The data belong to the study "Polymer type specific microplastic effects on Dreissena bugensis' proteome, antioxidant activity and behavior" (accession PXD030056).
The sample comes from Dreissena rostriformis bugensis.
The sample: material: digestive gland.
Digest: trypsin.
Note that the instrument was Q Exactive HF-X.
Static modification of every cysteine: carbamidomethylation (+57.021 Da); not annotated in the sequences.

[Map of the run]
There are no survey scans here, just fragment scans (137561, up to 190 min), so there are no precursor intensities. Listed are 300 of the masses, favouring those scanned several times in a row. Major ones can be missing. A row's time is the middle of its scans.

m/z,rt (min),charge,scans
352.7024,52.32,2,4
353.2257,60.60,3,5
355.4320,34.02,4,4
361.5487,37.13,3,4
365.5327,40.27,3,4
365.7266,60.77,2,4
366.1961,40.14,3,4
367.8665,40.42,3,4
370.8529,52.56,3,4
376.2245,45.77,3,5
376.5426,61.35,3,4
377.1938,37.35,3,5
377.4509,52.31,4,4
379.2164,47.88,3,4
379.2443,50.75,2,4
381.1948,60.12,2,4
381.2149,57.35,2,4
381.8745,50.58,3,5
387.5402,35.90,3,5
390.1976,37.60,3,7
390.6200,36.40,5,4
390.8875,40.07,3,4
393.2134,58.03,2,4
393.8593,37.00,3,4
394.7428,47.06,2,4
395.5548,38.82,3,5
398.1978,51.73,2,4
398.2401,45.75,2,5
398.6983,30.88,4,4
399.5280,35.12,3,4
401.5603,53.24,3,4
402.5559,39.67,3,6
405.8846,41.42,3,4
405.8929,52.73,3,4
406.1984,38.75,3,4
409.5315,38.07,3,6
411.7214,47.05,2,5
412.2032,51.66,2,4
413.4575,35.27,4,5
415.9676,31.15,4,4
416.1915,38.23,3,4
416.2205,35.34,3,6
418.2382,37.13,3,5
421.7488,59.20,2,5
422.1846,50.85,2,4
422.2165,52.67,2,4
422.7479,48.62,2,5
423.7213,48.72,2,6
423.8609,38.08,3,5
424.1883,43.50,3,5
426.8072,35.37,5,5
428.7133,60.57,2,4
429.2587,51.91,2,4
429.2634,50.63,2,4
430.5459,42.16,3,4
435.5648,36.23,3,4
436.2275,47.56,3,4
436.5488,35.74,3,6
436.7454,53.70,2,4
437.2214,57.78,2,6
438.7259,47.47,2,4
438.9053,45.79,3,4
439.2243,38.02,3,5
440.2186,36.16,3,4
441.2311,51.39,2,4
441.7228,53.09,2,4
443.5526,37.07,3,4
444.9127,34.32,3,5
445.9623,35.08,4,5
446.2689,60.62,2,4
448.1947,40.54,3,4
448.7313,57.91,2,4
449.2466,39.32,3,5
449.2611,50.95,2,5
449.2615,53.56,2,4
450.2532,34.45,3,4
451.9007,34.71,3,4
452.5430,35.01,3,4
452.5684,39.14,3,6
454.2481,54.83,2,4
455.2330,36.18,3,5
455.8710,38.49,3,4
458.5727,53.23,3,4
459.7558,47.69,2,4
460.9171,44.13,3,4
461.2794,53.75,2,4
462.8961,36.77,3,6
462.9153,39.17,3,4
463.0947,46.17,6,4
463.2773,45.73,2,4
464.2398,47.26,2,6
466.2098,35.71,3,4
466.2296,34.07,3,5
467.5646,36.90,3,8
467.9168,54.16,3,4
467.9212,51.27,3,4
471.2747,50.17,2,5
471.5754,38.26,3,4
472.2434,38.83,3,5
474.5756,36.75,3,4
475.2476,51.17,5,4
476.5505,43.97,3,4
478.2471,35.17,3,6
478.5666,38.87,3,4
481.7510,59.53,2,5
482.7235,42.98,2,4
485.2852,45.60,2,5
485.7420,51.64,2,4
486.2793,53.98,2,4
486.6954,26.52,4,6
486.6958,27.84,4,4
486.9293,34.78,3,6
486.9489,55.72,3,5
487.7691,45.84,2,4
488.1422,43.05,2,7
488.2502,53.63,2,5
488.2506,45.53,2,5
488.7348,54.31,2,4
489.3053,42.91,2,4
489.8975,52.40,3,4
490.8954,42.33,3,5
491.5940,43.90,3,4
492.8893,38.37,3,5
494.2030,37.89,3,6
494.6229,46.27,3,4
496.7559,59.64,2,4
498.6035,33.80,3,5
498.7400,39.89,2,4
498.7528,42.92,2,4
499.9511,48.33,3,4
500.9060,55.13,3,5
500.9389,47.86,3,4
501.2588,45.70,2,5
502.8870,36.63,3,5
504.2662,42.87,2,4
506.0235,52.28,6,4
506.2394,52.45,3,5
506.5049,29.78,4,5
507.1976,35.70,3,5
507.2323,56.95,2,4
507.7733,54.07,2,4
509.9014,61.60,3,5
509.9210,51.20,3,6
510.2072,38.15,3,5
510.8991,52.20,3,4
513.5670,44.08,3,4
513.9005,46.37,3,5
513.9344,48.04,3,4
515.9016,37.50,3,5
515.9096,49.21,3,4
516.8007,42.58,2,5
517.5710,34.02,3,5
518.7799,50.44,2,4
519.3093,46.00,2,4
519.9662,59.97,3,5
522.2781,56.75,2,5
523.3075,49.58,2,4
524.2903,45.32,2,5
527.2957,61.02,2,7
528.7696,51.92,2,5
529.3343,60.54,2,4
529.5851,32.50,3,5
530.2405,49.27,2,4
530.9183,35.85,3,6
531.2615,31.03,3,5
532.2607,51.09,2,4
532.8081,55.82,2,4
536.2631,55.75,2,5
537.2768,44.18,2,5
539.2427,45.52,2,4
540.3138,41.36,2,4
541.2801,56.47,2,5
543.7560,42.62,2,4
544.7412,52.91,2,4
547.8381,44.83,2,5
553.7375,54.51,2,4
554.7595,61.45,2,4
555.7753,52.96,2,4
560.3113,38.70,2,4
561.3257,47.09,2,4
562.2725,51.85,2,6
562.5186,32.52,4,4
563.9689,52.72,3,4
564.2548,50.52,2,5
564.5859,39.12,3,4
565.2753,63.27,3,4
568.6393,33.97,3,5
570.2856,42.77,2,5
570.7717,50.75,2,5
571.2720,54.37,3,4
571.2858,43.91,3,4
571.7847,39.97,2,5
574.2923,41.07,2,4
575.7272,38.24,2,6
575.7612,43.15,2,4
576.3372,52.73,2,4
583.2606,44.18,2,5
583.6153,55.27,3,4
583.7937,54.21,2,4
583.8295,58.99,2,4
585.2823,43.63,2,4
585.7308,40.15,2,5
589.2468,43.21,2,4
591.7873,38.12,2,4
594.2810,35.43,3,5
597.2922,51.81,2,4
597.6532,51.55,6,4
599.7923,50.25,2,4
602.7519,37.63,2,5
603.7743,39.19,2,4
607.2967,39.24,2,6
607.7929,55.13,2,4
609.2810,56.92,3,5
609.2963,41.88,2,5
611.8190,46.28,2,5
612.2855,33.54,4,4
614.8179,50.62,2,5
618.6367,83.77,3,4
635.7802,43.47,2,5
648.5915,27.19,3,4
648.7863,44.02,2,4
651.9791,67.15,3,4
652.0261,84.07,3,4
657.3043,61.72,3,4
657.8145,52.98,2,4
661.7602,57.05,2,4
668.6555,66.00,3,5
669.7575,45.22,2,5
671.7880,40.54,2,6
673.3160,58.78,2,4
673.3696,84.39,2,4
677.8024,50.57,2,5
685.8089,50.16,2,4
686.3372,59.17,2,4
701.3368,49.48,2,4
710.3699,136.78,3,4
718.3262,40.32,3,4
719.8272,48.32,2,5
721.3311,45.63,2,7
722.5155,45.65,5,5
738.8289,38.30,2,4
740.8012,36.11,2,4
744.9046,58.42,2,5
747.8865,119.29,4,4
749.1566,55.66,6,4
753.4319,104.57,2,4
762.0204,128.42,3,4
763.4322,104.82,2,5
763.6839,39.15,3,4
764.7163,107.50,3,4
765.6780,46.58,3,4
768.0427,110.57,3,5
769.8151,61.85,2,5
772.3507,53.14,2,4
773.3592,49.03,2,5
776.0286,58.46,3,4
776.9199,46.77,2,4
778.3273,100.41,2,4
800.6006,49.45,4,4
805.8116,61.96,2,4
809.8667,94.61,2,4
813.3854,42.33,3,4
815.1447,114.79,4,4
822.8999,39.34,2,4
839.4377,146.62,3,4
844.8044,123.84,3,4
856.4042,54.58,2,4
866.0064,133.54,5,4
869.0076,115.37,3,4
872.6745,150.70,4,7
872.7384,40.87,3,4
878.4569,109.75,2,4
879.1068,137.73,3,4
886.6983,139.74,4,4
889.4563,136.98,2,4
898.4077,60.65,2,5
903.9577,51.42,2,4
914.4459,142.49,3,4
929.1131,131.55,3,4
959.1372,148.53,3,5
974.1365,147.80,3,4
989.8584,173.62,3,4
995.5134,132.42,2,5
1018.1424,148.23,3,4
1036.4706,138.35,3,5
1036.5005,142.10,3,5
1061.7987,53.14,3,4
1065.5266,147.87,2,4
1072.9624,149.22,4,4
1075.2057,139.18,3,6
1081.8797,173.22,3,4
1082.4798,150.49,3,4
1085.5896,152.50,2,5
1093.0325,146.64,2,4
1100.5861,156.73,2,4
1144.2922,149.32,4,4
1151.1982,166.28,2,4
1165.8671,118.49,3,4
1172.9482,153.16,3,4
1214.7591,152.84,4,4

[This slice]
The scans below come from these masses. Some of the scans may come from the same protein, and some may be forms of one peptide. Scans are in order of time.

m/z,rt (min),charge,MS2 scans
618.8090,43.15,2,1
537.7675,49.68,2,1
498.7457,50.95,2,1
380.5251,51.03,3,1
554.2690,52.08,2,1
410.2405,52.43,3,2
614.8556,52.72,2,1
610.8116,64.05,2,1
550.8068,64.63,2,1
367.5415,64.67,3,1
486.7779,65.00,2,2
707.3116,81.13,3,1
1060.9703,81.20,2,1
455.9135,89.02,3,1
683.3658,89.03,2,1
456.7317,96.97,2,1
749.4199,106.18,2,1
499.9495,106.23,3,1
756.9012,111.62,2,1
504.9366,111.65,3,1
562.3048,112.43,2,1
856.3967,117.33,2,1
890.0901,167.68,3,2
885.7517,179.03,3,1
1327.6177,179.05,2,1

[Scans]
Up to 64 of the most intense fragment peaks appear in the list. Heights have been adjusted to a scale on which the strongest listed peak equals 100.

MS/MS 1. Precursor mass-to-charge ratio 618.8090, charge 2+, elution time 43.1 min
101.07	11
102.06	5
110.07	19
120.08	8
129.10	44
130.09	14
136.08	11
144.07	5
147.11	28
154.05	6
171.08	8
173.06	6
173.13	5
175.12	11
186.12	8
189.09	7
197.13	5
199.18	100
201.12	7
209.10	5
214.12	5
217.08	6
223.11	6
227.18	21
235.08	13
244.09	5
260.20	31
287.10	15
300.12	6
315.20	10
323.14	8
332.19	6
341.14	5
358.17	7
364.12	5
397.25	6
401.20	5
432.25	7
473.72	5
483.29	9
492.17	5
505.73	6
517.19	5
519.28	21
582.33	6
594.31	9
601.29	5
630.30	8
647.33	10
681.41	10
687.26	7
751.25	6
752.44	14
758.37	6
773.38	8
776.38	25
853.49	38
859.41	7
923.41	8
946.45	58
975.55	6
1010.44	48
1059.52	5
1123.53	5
Interpretation: IISM(ox)EQSGDIK - firm, 99%
Peak labels: imm(Q) = 101.07, imm(E) = 102.06, y1-H2O = 129.10, y1-NH3 = 130.09, y1 = 147.11, int GD = 173.06, int IS-CO = 173.13, a2 = 199.18, int IS = 201.12, b2 = 227.18, int SM(ox) = 235.08, y2 = 260.20, int SM(ox)E = 364.12, y4 = 432.25, y9-CH4SO^2 = 473.72, int SM(ox)EQ = 492.17, y9^2 = 505.73, y5 = 519.28, y6-NH3 = 630.30, y6 = 647.33, y7-H2O = 758.37, y7 = 776.38, y8-CH4SO = 859.41, y8 = 923.41, y9-CH4SO = 946.45, y9 = 1010.44, y10 = 1123.53

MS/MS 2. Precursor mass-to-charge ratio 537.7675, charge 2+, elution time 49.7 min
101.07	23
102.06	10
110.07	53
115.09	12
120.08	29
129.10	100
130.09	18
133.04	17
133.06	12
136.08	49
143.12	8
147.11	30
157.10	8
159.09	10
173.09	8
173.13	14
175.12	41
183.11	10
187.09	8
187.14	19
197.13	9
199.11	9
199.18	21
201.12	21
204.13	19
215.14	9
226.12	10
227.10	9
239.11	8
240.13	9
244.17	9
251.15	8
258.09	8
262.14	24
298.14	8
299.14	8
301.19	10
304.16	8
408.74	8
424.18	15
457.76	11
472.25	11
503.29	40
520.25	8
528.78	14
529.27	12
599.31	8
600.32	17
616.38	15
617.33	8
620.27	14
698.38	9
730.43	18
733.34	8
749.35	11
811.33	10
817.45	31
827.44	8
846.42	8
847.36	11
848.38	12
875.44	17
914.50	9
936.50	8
Interpretation: CPSNLGTGLR - fair, 65% / CPSNIGTGLR - speculative, 25%
The sequence fits with Ile and with Leu.
Peak labels (first sequence): a1 = 133.04, y1 = 175.12, b2 = 258.09, y9^2 = 457.76, y5 = 503.29, y6 = 616.38, y7 = 730.43, y8 = 817.45, y9 = 914.50

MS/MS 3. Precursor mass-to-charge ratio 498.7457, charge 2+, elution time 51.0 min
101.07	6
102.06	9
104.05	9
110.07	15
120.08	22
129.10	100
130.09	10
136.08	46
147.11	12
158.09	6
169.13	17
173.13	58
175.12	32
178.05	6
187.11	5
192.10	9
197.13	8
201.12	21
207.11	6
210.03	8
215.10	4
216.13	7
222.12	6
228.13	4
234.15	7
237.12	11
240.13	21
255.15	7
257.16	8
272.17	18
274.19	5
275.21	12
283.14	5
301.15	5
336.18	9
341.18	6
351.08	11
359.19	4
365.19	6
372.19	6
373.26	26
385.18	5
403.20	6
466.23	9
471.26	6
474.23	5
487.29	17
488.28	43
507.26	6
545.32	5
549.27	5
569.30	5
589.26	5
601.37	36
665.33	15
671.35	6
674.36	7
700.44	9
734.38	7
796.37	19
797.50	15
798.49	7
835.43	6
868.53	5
Interpretation: SLMAQTMSK - firm, 99%
Peak labels: imm(Q) = 101.07, imm(M) = 104.05, y1-H2O = 129.10, y1-NH3 = 130.09, y1 = 147.11, a2 = 173.13, b2 = 201.12, y2-H2O = 216.13, y2 = 234.15, y3 = 365.19, y4 = 466.23, y6 = 665.33, y7 = 796.37

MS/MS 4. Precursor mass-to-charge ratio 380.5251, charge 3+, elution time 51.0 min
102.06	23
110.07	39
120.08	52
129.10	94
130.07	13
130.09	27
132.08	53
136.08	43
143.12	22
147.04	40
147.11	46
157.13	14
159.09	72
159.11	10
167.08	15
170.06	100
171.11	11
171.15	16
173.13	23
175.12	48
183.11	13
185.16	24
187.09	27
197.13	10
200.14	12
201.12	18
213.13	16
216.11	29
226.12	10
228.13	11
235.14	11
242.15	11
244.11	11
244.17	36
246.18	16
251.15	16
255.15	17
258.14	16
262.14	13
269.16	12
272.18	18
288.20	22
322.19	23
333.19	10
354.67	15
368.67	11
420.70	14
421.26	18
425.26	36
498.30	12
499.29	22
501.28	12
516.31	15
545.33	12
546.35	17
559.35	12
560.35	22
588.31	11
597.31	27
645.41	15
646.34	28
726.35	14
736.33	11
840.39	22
Interpretation: WINEGDHLR - firm, 99%
Peak labels: imm(E) = 102.06, imm(H) = 110.07, imm(W) = 159.09, y1 = 175.12, y3^2 = 213.13, a2 = 272.18, y2 = 288.20, y6-H2O^2 = 354.67, y7^2 = 420.70, y3 = 425.26, y5 = 597.31, y6 = 726.35, y7 = 840.39

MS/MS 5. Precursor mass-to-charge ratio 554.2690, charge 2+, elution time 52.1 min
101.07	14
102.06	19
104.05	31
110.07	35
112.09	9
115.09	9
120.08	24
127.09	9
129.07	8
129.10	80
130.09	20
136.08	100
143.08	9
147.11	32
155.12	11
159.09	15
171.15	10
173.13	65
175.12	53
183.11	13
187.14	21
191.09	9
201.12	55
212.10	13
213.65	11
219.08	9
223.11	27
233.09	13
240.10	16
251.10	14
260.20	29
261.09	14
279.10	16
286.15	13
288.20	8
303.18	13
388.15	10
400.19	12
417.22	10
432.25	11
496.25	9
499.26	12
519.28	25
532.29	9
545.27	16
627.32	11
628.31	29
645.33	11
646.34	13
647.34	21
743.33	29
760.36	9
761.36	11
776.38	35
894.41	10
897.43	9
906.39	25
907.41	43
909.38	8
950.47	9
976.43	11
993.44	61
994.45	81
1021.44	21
Compared with scan 1, the neutral mass is about 129.08 Da lighter. Shared peaks include that scan's y1, y2, y4, y5, y6 and y7. Shifted by that mass: that scan's y10 to 994.45 (y9 here).
Interpretation: ISMEQSGDIK - firm, 99%
Peak labels: imm(Q) = 101.07, imm(E) = 102.06, imm(M) = 104.05, y1-H2O = 129.10, y1-NH3 = 130.09, y1 = 147.11, a2 = 173.13, b2-H2O = 183.11, b2 = 201.12, y2 = 260.20, int QSGD = 388.15, y4 = 432.25, y5 = 519.28, y6 = 647.34, y7 = 776.38, y9 = 994.45

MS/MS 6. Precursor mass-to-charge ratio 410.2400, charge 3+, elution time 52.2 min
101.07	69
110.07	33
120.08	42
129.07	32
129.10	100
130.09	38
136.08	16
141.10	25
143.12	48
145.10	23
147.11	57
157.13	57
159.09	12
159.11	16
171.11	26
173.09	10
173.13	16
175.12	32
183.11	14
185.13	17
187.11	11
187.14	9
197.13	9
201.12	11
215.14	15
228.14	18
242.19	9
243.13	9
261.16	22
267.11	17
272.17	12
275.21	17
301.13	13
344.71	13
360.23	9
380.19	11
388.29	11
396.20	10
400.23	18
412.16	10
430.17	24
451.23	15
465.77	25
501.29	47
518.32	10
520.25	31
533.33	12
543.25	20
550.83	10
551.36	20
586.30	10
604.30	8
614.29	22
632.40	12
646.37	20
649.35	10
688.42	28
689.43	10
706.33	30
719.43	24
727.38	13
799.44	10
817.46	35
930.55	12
Interpretation: GAVAIEHYLKK - firm, 99%
Peak labels: a2 = 101.07, imm(H) = 110.07, b2 = 129.07, y1-H2O = 129.10, y1-NH3 = 130.09, imm(Y) = 136.08, y1 = 147.11, b3 = 228.14, y2 = 275.21, y5^2 = 344.71, int IEH = 380.19, y3 = 388.29, y6-H2O^2 = 400.23, int EHY-H2O = 412.16, int EHY = 430.17, int AIEH = 451.23, y7^2 = 465.77, y8^2 = 501.29, int IEHY = 543.25, y9^2 = 550.83, y4 = 551.36, y5 = 688.42, y6-H2O = 799.44, y6 = 817.46, y7 = 930.55

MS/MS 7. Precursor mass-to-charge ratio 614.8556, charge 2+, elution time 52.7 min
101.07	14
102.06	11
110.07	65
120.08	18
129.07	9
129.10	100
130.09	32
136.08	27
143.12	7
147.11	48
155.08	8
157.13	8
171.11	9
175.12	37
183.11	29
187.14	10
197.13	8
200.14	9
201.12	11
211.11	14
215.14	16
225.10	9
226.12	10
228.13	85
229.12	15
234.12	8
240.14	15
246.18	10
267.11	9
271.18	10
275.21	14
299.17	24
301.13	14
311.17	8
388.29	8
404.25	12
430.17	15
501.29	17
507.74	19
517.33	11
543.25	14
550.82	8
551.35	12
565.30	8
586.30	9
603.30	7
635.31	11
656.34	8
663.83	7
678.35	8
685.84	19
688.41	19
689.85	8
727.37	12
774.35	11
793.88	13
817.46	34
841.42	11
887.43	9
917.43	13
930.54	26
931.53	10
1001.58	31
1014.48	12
The same neutral mass as scan 6, at another charge. The peaks in common include that scan's y2, y3, y4, y5, y6, y7, y8^2 and y9^2.
Interpretation: GAVAIEHYLKK - firm, 99%
Peak labels: a2 = 101.07, imm(E) = 102.06, imm(H) = 110.07, b2 = 129.07, y1-H2O = 129.10, y1-NH3 = 130.09, imm(Y) = 136.08, int AV-CO = 143.12, y1 = 147.11, int AV = 171.11, a3 = 200.14, b3 = 228.13, int EH = 267.11, a4 = 271.18, y2 = 275.21, b4 = 299.17, int HY = 301.13, y3 = 388.29, int EHY = 430.17, y8^2 = 501.29, int IEHY = 543.25, y9^2 = 550.82, y4 = 551.35, y5 = 688.41, y6 = 817.46, b8 = 841.42, y7 = 930.54, y8 = 1001.58

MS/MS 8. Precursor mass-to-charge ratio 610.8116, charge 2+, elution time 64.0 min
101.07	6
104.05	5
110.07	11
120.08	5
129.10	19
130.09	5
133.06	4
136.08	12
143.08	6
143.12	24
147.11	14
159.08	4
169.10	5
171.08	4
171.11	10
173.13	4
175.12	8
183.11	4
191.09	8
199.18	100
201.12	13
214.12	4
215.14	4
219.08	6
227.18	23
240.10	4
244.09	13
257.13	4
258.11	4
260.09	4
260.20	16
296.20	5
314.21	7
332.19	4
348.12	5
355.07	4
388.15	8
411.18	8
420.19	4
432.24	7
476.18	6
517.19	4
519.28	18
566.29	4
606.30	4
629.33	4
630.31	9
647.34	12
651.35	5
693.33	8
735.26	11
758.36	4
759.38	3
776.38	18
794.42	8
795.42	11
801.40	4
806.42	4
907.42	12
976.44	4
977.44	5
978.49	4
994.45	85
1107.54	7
Compared with scan 1, the neutral mass is about 15.99 Da lighter. The peaks in common include that scan's b2, y1, y2, y4, y5, y6 and y7. Shifted by that mass: that scan's y8 to 907.42, y9 to 994.45, y10 to 1107.54.
Interpretation: IISMEQSGDIK - firm, 99%
Peak labels: imm(Q) = 101.07, imm(M) = 104.05, y1-H2O = 129.10, y1-NH3 = 130.09, y1 = 147.11, int IS-CO = 173.13, int IS-H2O = 183.11, int SM-CO = 191.09, a2 = 199.18, int IS = 201.12, int SM = 219.08, b2 = 227.18, int EQ-H2O = 240.10, int EQ = 258.11, int SGD = 260.09, y2 = 260.20, b3-H2O = 296.20, b3 = 314.21, int SME = 348.12, int QSGD = 388.15, y4 = 432.24, y5 = 519.28, y6-H2O = 629.33, y6-NH3 = 630.31, y6 = 647.34, y7-H2O = 758.36, y7 = 776.38, y8 = 907.42, y9-H2O = 976.44, y9 = 994.45, y10 = 1107.54

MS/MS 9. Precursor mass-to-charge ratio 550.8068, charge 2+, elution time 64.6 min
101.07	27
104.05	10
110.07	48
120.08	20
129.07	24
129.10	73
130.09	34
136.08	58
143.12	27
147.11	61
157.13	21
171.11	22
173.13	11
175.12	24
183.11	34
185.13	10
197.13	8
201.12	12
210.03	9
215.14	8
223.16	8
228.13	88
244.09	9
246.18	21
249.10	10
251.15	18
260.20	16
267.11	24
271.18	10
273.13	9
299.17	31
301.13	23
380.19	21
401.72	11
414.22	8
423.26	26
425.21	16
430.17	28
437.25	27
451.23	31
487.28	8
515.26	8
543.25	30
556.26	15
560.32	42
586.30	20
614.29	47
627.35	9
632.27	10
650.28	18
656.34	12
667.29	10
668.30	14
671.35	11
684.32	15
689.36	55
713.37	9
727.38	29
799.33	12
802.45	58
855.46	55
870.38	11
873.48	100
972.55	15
Compared with scan 7, this peptide measures about 128.10 Da lighter. Shared peaks include scan 7's b2, b3, b4 and y1. Shifted by that mass: that scan's y3 to 260.20 (y2 here), y4 to 423.26 (y3 here), y5 to 560.32 (y4 here), y6 to 689.36 (y5 here), y7 to 802.45 (y6 here).
Interpretation: GAVAIEHYLK - firm, 99%
Peak labels: a2 = 101.07, imm(H) = 110.07, b2 = 129.07, y1-H2O = 129.10, y1-NH3 = 130.09, imm(Y) = 136.08, int AV-CO = 143.12, y1 = 147.11, int AI-CO = 157.13, int AV = 171.11, int AI = 185.13, b3 = 228.13, int EH-H2O = 249.10, y2 = 260.20, int EH = 267.11, a4 = 271.18, int HY-CO = 273.13, b4 = 299.17, int HY = 301.13, int IEH = 380.19, y6^2 = 401.72, int HYL = 414.22, y3 = 423.26, int EHY = 430.17, y7^2 = 437.25, int AIEH = 451.23, int IEHY = 543.25, y4 = 560.32, y5-H2O = 671.35, y5 = 689.36, y6 = 802.45, y7 = 873.48, y8 = 972.55

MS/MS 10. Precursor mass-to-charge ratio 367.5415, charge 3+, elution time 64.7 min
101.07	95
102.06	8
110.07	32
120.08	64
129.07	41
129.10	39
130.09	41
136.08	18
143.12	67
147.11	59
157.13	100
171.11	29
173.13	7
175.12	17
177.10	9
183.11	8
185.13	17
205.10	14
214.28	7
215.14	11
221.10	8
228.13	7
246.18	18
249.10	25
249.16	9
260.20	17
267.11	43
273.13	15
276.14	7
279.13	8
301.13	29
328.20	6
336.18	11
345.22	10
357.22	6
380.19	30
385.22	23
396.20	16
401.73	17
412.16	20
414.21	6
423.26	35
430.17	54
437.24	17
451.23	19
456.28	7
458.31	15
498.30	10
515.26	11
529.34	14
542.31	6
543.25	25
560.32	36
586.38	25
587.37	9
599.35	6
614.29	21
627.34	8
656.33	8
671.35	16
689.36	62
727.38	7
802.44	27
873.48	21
Same neutral mass as scan 9, in a different charge state and at about the same time. Recurring here: that scan's y2, y3, y4, y5, y6, y6^2, y7 and y7^2.
Interpretation: GAVAIEHYLK - firm, 99%
Peak labels: a2 = 101.07, imm(E) = 102.06, imm(H) = 110.07, b2 = 129.07, y1-H2O = 129.10, y1-NH3 = 130.09, imm(Y) = 136.08, y1 = 147.11, b3 = 228.13, y2 = 260.20, y5-H2O^2 = 336.18, int IEH = 380.19, y6^2 = 401.73, int EHY-H2O = 412.16, int HYL = 414.21, y3 = 423.26, int EHY = 430.17, y7^2 = 437.24, int AIEH = 451.23, y4-H2O = 542.31, int IEHY = 543.25, y4 = 560.32, y5-H2O = 671.35, y5 = 689.36, y6 = 802.44, y7 = 873.48

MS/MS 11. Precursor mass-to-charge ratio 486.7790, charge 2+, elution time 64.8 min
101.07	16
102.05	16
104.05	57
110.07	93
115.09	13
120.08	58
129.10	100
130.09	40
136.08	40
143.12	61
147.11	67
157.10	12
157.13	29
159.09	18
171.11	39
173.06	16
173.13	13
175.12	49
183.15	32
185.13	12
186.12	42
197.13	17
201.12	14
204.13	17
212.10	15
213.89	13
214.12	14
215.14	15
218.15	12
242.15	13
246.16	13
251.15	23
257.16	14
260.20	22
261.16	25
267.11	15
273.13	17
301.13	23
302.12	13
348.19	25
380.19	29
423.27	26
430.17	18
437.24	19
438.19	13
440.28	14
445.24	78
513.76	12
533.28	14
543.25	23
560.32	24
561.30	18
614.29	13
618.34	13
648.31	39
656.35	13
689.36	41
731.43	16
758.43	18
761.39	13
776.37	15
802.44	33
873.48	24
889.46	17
Against scan 9, the neutral mass is about 128.06 Da lighter. Shared peaks include that scan's y1, y2, y4, y5, y6, y7 and y7^2. Moved by the same mass: that scan's b4 to 171.11 (b2 here).
Interpretation: VAIEHYLK - firm, 99%
Peak labels: imm(E) = 102.05, imm(H) = 110.07, y1-H2O = 129.10, y1-NH3 = 130.09, imm(Y) = 136.08, a2 = 143.12, y1 = 147.11, b2 = 171.11, y2 = 260.20, int IEH = 380.19, int EHY = 430.17, y7^2 = 437.24, int IEHY = 543.25, y4 = 560.32, y5 = 689.36, y6 = 802.44, y7 = 873.48

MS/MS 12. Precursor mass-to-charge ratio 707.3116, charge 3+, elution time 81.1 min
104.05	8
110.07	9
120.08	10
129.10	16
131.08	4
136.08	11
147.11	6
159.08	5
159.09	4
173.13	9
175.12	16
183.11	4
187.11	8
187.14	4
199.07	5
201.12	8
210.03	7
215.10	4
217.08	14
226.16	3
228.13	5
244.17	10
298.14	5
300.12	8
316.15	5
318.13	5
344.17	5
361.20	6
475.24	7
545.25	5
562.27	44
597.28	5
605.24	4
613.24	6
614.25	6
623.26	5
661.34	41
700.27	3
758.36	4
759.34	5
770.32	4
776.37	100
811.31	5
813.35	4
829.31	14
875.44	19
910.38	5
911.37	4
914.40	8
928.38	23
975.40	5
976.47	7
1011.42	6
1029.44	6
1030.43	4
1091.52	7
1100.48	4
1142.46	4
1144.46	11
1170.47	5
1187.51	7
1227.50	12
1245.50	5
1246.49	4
Interpretation: GTMGEHSEVTDTVDVSNWR - good, 90%
Peak labels: imm(M) = 104.05, imm(H) = 110.07, a2 = 131.08, b2 = 159.08, imm(W) = 159.09, int VT-CO = 173.13, y1 = 175.12, int VT-H2O = 183.11, int VS = 187.11, int SE-H2O = 199.07, int VT = 201.12, int VD = 215.10, int SE = 217.08, int SEV-H2O = 298.14, int TDT-H2O = 300.12, int SEV = 316.15, int TDT = 318.13, y2-NH3 = 344.17, y2 = 361.20, y3 = 475.24, y4-NH3 = 545.25, y4 = 562.27, b6 = 613.24, b12-H2O^2 = 614.25, b12^2 = 623.26, y5 = 661.34, b7 = 700.27, y6-H2O = 758.36, y6-NH3 = 759.34, y6 = 776.37, b8-H2O = 811.31, b8 = 829.31, y7 = 875.44, b9-H2O = 910.38, b9 = 928.38, y8 = 976.47, b10-H2O = 1011.42, y9 = 1091.52, b11 = 1144.46, b12-H2O = 1227.50, b12 = 1245.50

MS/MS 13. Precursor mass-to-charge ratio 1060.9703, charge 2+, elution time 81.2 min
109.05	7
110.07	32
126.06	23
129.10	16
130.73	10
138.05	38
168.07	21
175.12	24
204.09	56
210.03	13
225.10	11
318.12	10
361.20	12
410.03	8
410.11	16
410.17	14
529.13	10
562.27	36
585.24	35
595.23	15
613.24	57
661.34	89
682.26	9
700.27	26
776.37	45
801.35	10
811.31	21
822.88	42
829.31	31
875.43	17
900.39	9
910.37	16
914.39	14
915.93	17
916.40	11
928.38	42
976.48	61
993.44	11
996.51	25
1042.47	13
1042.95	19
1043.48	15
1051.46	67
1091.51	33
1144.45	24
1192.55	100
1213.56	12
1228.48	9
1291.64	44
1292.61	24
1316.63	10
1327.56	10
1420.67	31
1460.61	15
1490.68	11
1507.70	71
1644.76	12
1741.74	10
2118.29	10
Interpretation: GTMGEHSEVTDTVDVSNWR via the M+1 peak - firm, 99%
Peak labels: imm(H) = 110.07, y1 = 175.12, int HS = 225.10, y2 = 361.20, y4 = 562.27, a6 = 585.24, b6-H2O = 595.23, b6 = 613.24, y5 = 661.34, b7-H2O = 682.26, b7 = 700.27, y6 = 776.37, b8-H2O = 811.31, y14^2 = 822.88, b8 = 829.31, y7 = 875.43, a9 = 900.39, b9-H2O = 910.37, y16^2 = 915.93, b9 = 928.38, y8 = 976.48, precursor-H2O^2 = 1051.46, y9 = 1091.51, b11 = 1144.45, y10 = 1192.55, y11 = 1291.64, y12 = 1420.67, y13-NH3 = 1490.68, y13 = 1507.70, y14 = 1644.76, b17-H2O = 1741.74

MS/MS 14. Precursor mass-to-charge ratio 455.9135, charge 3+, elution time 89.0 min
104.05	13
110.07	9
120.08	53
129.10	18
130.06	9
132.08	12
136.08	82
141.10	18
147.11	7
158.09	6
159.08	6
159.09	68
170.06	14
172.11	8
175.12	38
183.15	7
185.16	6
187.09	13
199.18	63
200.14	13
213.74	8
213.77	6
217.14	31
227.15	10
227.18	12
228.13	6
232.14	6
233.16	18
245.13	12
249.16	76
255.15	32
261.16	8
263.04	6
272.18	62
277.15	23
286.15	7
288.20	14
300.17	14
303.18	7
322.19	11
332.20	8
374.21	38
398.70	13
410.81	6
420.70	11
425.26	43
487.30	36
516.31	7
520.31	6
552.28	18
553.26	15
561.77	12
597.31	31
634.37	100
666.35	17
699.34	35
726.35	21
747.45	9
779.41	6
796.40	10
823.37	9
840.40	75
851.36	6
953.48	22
Relative to scan 4, this peptide measures about 226.17 Da heavier. The peaks in common include that scan's y1, y2, y3, y5, y6, y7 and y7^2.
Interpretation: LLWINEGDHLR - firm, 99%
Peak labels: imm(H) = 110.07, y1-NH3 = 158.09, imm(W) = 159.09, y1 = 175.12, a2 = 199.18, b2 = 227.18, y2 = 288.20, y7^2 = 420.70, y3 = 425.26, y9-NH3^2 = 561.77, y5 = 597.31, y6 = 726.35, y7-NH3 = 823.37, y7 = 840.40, y8 = 953.48

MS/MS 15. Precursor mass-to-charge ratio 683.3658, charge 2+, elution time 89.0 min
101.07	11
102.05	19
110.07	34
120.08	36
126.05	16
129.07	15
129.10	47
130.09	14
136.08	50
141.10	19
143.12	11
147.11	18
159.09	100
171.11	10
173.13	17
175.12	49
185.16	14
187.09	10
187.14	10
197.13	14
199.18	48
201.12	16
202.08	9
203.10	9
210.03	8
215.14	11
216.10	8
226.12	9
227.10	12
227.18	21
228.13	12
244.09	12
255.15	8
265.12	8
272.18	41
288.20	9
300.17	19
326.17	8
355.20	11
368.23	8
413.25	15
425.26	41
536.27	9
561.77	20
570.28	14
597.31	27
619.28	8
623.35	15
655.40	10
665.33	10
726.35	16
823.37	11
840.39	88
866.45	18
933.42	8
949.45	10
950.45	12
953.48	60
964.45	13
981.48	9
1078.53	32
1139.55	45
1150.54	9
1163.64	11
Same neutral mass as scan 14, in a different charge state and at about the same time. Shared peaks include scan 14's b2, y1, y2, y3, y5, y6, y7 and y8.
Interpretation: LLWINEGDHLR - firm, 99%
Peak labels: imm(E) = 102.05, imm(H) = 110.07, imm(W) = 159.09, y1 = 175.12, a2 = 199.18, int NE-CO = 216.10, b2 = 227.18, int IN = 228.13, int NE = 244.09, int LW-CO = 272.18, y2 = 288.20, int LW = 300.17, b3 = 413.25, y3 = 425.26, y9-NH3^2 = 561.77, y9^2 = 570.28, y5 = 597.31, b5-NH3 = 623.35, y6 = 726.35, y7-NH3 = 823.37, y7 = 840.39, y8 = 953.48, b9 = 1078.53, y9 = 1139.55

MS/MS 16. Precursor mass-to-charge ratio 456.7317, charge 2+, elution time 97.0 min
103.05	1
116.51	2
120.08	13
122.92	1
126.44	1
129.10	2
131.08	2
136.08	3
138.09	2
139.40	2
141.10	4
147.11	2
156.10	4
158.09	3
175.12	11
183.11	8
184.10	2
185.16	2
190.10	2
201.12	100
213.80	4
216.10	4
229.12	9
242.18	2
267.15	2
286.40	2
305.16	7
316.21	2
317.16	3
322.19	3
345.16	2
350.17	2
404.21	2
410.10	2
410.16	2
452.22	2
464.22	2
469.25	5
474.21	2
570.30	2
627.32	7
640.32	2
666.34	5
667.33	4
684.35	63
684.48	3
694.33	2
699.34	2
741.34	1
Interpretation: DLGGTFFR - good, 95%
Peak labels: imm(F) = 120.08, y1-NH3 = 158.09, y1 = 175.12, a2 = 201.12, int GGT = 216.10, b2 = 229.12, y2-NH3 = 305.16, y2 = 322.19, y3-NH3 = 452.22, y3 = 469.25, y4 = 570.30, y5 = 627.32, y6-H2O = 666.34, y6 = 684.35

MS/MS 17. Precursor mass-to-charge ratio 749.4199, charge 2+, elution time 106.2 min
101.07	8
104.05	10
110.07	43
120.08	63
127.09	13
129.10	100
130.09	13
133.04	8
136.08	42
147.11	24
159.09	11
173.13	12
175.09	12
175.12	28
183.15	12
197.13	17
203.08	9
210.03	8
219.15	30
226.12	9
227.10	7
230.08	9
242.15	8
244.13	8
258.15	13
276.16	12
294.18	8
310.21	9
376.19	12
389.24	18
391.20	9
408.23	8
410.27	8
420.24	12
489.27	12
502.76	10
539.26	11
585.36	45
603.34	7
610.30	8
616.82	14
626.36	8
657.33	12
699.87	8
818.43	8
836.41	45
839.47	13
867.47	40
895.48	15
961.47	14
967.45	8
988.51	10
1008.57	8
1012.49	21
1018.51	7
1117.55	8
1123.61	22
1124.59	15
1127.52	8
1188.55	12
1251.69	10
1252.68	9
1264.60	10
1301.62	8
Interpretation: VFKDLFYPVIEK - firm, 99%
Peak labels: imm(F) = 120.08, y1-H2O = 129.10, y1-NH3 = 130.09, imm(Y) = 136.08, y1 = 147.11, a2 = 219.15, y2-H2O = 258.15, int PVI = 310.21, int DLF = 376.19, y3 = 389.24, int FKD = 391.20, y5 = 585.36, b5 = 603.34, y10^2 = 626.36, y7 = 895.48, y8 = 1008.57, y9 = 1123.61, y10 = 1251.69
Probably mixed in: LTGDRNPLHIDPSFAAMGGFK (3+, m/z 748.71): y2 = 294.18, y4 = 408.23, y5 = 539.26, y6 = 610.30, b6 = 657.33, b8 = 867.47, y10 = 1012.49, y11 = 1127.52

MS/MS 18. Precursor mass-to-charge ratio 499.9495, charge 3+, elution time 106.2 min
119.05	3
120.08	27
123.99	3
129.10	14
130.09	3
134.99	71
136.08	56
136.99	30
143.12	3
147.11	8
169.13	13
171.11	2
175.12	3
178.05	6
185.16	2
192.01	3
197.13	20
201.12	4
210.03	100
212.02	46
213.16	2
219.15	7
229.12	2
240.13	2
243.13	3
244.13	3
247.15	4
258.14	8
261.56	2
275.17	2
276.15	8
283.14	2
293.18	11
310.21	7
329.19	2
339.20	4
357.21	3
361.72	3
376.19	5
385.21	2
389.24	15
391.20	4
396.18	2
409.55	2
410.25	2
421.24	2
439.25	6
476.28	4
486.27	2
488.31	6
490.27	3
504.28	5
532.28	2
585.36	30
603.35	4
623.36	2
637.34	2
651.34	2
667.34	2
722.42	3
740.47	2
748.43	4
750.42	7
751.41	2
The same neutral mass as scan 17, in a different charge state and at about the same time. Recurring here: scan 17's b5, y1, y3 and y5.
Interpretation: VFKDLFYPVIEK - firm, 99%
Peak labels: imm(F) = 120.08, y1-H2O = 129.10, y1-NH3 = 130.09, imm(Y) = 136.08, y1 = 147.11, a2 = 219.15, b2 = 247.15, y2-H2O = 258.14, y2 = 276.15, y5^2 = 293.18, int PVI = 310.21, int KDL = 357.21, int DLF = 376.19, y3 = 389.24, int FKD = 391.20, int PVIE = 439.25, y4 = 488.31, b4 = 490.27, int FKDL = 504.28, y5 = 585.36, b5 = 603.35, y6 = 748.43, b6 = 750.42

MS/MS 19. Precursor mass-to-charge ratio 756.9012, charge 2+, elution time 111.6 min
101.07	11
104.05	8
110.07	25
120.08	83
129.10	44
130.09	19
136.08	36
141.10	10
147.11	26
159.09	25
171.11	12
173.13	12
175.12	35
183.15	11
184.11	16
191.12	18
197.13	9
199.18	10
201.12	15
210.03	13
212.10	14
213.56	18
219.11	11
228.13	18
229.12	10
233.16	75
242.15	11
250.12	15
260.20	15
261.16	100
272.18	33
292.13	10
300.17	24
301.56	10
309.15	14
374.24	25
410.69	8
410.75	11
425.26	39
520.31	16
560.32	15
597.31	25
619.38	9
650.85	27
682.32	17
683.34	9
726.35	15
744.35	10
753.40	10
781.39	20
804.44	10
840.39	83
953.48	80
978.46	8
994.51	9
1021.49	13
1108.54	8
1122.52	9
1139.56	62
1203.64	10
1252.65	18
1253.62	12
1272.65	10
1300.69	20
Compared with scan 14, the neutral mass is about 147.07 Da heavier. The peaks in common include that scan's y1, y3, y5, y6, y7 and y8. Moved by the same mass: scan 14's b2 to 374.24 (b3 here).
Interpretation: FLLWINEGDHLR - firm, 99%
Peak labels: imm(H) = 110.07, imm(F) = 120.08, imm(W) = 159.09, y1 = 175.12, int IN = 228.13, a2 = 233.16, b2 = 261.16, int LW-CO = 272.18, int LW = 300.17, b3 = 374.24, y3 = 425.26, b4 = 560.32, y5 = 597.31, y6 = 726.35, y7 = 840.39, y8 = 953.48, y9-NH3 = 1122.52, y9 = 1139.56, y10 = 1252.65

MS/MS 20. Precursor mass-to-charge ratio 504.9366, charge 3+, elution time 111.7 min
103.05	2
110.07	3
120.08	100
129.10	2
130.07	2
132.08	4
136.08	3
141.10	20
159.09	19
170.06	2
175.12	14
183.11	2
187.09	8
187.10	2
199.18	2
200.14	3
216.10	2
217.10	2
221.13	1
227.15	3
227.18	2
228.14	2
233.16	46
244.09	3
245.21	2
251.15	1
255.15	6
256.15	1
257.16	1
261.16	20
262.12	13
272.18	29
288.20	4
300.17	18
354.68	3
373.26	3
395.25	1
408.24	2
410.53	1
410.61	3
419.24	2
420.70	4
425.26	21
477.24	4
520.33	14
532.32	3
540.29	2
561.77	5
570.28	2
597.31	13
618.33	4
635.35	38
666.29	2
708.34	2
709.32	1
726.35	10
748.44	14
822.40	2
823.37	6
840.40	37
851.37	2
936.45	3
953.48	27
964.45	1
The same neutral mass as scan 19, at another charge and at about the same time. The peaks in common include scan 19's b2, y1, y3, y5, y6, y7 and y8.
Interpretation: FLLWINEGDHLR - firm, 99%
Peak labels: imm(H) = 110.07, imm(F) = 120.08, imm(W) = 159.09, y1 = 175.12, int LL-CO = 199.18, int NE-CO = 216.10, int LL = 227.18, int IN = 228.14, a2 = 233.16, int NE = 244.09, int HL = 251.15, b2 = 261.16, int LW-CO = 272.18, y2 = 288.20, int LW = 300.17, y6-H2O^2 = 354.68, y3-NH3 = 408.24, y7^2 = 420.70, y3 = 425.26, y8^2 = 477.24, y4 = 540.29, y9-NH3^2 = 561.77, y9^2 = 570.28, y5 = 597.31, y6-H2O = 708.34, y6-NH3 = 709.32, y6 = 726.35, y7-NH3 = 823.37, y7 = 840.40, y8-NH3 = 936.45, y8 = 953.48

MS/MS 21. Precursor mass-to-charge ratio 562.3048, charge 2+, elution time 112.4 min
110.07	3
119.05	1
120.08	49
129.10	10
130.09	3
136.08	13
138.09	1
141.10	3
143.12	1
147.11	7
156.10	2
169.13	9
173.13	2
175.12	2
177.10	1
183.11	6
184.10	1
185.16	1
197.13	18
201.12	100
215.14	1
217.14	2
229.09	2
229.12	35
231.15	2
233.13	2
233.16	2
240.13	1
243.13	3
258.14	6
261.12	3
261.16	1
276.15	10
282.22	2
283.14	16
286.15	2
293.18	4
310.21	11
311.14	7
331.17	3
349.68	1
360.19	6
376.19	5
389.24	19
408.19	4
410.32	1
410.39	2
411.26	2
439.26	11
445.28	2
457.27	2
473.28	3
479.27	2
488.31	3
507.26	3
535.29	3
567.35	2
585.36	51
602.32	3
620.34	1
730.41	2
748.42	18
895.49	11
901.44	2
Relative to scan 17, this peptide measures about 374.23 Da lighter. Recurring here: that scan's y1, y3, y5 and y7.
Interpretation: DLFYPVIEK - firm, 99%
Peak labels: imm(F) = 120.08, y1-H2O = 129.10, y1-NH3 = 130.09, imm(Y) = 136.08, y1 = 147.11, int PV-CO = 169.13, int PV = 197.13, a2 = 201.12, int IE-CO = 215.14, b2 = 229.12, int YP-CO = 233.13, int LF-CO = 233.16, int IE = 243.13, y2-H2O = 258.14, int YP = 261.12, int LF = 261.16, y2 = 276.15, int FY-CO = 283.14, y5^2 = 293.18, int PVI = 310.21, int FY = 311.14, int YPV = 360.19, b3 = 376.19, y3 = 389.24, int FYP = 408.19, int PVIE = 439.26, int YPVI = 473.28, y4 = 488.31, int FYPV = 507.26, y5-H2O = 567.35, y5 = 585.36, y6-H2O = 730.41, y6 = 748.42, y7 = 895.49

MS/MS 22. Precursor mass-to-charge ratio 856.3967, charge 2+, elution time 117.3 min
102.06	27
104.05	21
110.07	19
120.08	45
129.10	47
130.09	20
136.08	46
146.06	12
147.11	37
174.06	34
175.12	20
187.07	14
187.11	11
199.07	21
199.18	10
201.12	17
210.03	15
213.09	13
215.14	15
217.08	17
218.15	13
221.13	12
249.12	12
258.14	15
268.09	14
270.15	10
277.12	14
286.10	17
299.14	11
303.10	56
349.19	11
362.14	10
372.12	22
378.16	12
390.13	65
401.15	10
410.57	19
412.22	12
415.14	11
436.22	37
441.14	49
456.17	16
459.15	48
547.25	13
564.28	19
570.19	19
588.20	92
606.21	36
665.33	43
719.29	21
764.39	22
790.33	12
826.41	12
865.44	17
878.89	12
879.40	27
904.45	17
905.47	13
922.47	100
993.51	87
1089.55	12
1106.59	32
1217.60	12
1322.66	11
Interpretation: (ac)-MESSELAGTVTQSMAK - firm, 99%
Peak labels: imm(E) = 102.06, imm(M) = 104.05, y1-H2O = 129.10, y1-NH3 = 130.09, a1 = 146.06, y1 = 147.11, b1 = 174.06, int ES-H2O = 199.07, y2-NH3 = 201.12, int ES = 217.08, y2 = 218.15, int GTV = 258.14, b2 = 303.10, y3 = 349.19, a3 = 362.14, b3-H2O = 372.12, b3 = 390.13, y4 = 436.22, b4-H2O = 459.15, y5-NH3 = 547.25, y5 = 564.28, b5-H2O = 588.20, b5 = 606.21, y6 = 665.33, b6 = 719.29, y7 = 764.39, b7 = 790.33, y8 = 865.44, y9-H2O = 904.45, y9 = 922.47, y10 = 993.51, y11-NH3 = 1089.55, y11 = 1106.59, y13 = 1322.66

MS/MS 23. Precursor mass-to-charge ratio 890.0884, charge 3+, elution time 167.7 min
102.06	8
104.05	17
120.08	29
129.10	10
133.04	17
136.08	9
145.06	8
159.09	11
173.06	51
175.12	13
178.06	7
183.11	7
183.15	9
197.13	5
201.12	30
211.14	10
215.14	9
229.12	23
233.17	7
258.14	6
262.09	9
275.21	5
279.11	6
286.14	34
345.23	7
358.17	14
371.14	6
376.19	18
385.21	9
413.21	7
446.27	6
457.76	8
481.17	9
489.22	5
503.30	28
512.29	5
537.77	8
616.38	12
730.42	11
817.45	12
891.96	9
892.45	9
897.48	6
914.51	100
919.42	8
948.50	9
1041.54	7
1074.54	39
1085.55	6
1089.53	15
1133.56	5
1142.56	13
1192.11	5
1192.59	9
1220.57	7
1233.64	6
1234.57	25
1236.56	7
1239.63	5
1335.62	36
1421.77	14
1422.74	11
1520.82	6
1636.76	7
Interpretation: no reliable match

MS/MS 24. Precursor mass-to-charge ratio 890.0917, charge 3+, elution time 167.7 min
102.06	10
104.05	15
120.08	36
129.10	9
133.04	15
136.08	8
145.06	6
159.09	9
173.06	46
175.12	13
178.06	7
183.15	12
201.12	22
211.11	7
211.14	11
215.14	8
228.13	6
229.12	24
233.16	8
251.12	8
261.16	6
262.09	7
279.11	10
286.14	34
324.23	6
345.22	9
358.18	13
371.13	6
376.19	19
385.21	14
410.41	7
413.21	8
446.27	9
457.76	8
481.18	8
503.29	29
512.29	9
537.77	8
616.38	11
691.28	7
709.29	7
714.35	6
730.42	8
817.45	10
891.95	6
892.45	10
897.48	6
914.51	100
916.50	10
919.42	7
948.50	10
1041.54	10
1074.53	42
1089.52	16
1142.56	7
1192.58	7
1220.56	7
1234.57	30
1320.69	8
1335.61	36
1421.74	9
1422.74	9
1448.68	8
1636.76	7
Interpretation: not identified

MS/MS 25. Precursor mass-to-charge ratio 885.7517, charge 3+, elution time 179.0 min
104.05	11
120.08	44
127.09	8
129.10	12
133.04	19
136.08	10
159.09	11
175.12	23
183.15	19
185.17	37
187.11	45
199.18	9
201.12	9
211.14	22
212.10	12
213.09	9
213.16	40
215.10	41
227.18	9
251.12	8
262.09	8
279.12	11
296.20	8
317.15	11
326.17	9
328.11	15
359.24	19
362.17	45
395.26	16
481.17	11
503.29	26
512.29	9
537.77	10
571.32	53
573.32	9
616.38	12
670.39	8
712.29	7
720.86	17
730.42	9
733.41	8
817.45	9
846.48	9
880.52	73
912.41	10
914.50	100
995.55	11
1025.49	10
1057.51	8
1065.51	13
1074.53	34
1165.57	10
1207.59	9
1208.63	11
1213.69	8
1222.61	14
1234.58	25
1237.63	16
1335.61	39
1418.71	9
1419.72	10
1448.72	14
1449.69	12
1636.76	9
Interpretation: DVFMSDPILGMITCCPSNLGTGLR via the M+1 peak - firm, 99%
Peak labels: imm(M) = 104.05, imm(F) = 120.08, imm(C(cam)) = 133.04, y1 = 175.12, int PI-CO = 183.15, a2 = 187.11, int IL-CO = 199.18, int PI = 211.14, int DP = 213.09, b2 = 215.10, int IL = 227.18, int FM-CO = 251.12, int TC = 262.09, int FM = 279.12, int DPI = 326.17, b3 = 362.17, int FMSD = 481.17, y5 = 503.29, int PILGM = 512.29, y10^2 = 537.77, y6 = 616.38, y7 = 730.42, y8 = 817.45, y9 = 914.50, b10-H2O = 1057.51, y10 = 1074.53, y11 = 1234.58, y12 = 1335.61, y15 = 1636.76

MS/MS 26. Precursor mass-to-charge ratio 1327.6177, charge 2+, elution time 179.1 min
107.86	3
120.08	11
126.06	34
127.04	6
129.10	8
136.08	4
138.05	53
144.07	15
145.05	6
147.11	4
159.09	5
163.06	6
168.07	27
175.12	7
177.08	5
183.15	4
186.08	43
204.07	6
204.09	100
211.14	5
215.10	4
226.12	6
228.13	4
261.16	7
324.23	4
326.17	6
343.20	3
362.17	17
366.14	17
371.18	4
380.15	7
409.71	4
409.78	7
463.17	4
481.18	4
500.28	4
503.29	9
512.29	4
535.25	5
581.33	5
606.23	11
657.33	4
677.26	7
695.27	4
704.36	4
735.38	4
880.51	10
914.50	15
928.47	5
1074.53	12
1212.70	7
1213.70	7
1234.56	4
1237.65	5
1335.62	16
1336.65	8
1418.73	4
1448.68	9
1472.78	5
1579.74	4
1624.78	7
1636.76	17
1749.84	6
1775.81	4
Interpretation: DVFMSDPILGMITCCPSNLGTGLR - good, 90%
Peak labels: imm(F) = 120.08, y1 = 175.12, b2 = 215.10, int PIL = 324.23, int DPI = 326.17, b3 = 362.17, int FMSD = 481.18, y5 = 503.29, b6-H2O = 677.26, b6 = 695.27, y9 = 914.50, y10 = 1074.53, y11 = 1234.56, y12 = 1335.62, y13 = 1448.68, y14 = 1579.74, y15 = 1636.76, y16 = 1749.84

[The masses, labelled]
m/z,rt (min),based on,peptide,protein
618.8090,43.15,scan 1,IISM(ox)EQSGDIK,Arginine kinase (A0A9D4KTA2)
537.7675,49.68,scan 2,CPSNLGTGLR (I or L uncertain),Arginine kinase (A0A9D4KTA2)
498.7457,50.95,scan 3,SLMAQTMSK,Arginine kinase (A0A9D4KTA2)
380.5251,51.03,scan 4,WINEGDHLR,Arginine kinase (A0A9D4KTA2)
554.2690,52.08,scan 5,ISMEQSGDIK,Arginine kinase (A0A9D4KTA2)
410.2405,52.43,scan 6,GAVAIEHYLKK,Arginine kinase (A0A9D4KTA2)
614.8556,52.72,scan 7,GAVAIEHYLKK,Arginine kinase (A0A9D4KTA2)
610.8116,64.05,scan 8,IISMEQSGDIK,Arginine kinase (A0A9D4KTA2)
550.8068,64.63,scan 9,GAVAIEHYLK,Arginine kinase (A0A9D4KTA2)
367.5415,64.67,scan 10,GAVAIEHYLK,Arginine kinase (A0A9D4KTA2)
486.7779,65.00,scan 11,VAIEHYLK,Arginine kinase (A0A9D4KTA2)
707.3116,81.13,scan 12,GTMGEHSEVTDTVDVSNWR,Arginine kinase (A0A9D4KTA2)
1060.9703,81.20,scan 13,GTMGEHSEVTDTVDVSNWR via the M+1 peak,Arginine kinase (A0A9D4KTA2)
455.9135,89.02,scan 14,LLWINEGDHLR,Arginine kinase (A0A9D4KTA2)
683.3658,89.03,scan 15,LLWINEGDHLR,Arginine kinase (A0A9D4KTA2)
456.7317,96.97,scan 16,DLGGTFFR,Arginine kinase (A0A9D4KTA2)
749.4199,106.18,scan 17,VFKDLFYPVIEK,Arginine kinase (A0A9D4KTA2)
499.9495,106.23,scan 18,VFKDLFYPVIEK,Arginine kinase (A0A9D4KTA2)
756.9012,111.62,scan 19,FLLWINEGDHLR,Arginine kinase (A0A9D4KTA2)
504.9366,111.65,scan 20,FLLWINEGDHLR,Arginine kinase (A0A9D4KTA2)
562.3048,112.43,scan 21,DLFYPVIEK,Arginine kinase (A0A9D4KTA2)
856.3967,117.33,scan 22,(ac)-MESSELAGTVTQSMAK,Arginine kinase (A0A9D4KTA2)
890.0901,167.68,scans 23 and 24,unassigned,-
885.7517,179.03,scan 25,DVFMSDPILGMITCCPSNLGTGLR via the M+1 peak,Arginine kinase (A0A9D4KTA2)
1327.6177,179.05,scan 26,DVFMSDPILGMITCCPSNLGTGLR,Arginine kinase (A0A9D4KTA2)

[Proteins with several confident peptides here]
- Scans 1, 2, 3, 4, 5, 6, 7, 8, 9, 10, 11, 12, 13, 14, 15, 16, 17, 18, 19, 20, 21, 22, 25 and 26: 16 peptides of Arginine kinase (DPMN_086967, A0A9D4KTA2, Dreissena polymorpha). These scans cover residues 1-16, 52-60, 104-115, 196-203, 252-274, 283-293, 299-322 and 354-372 of its 401 residues.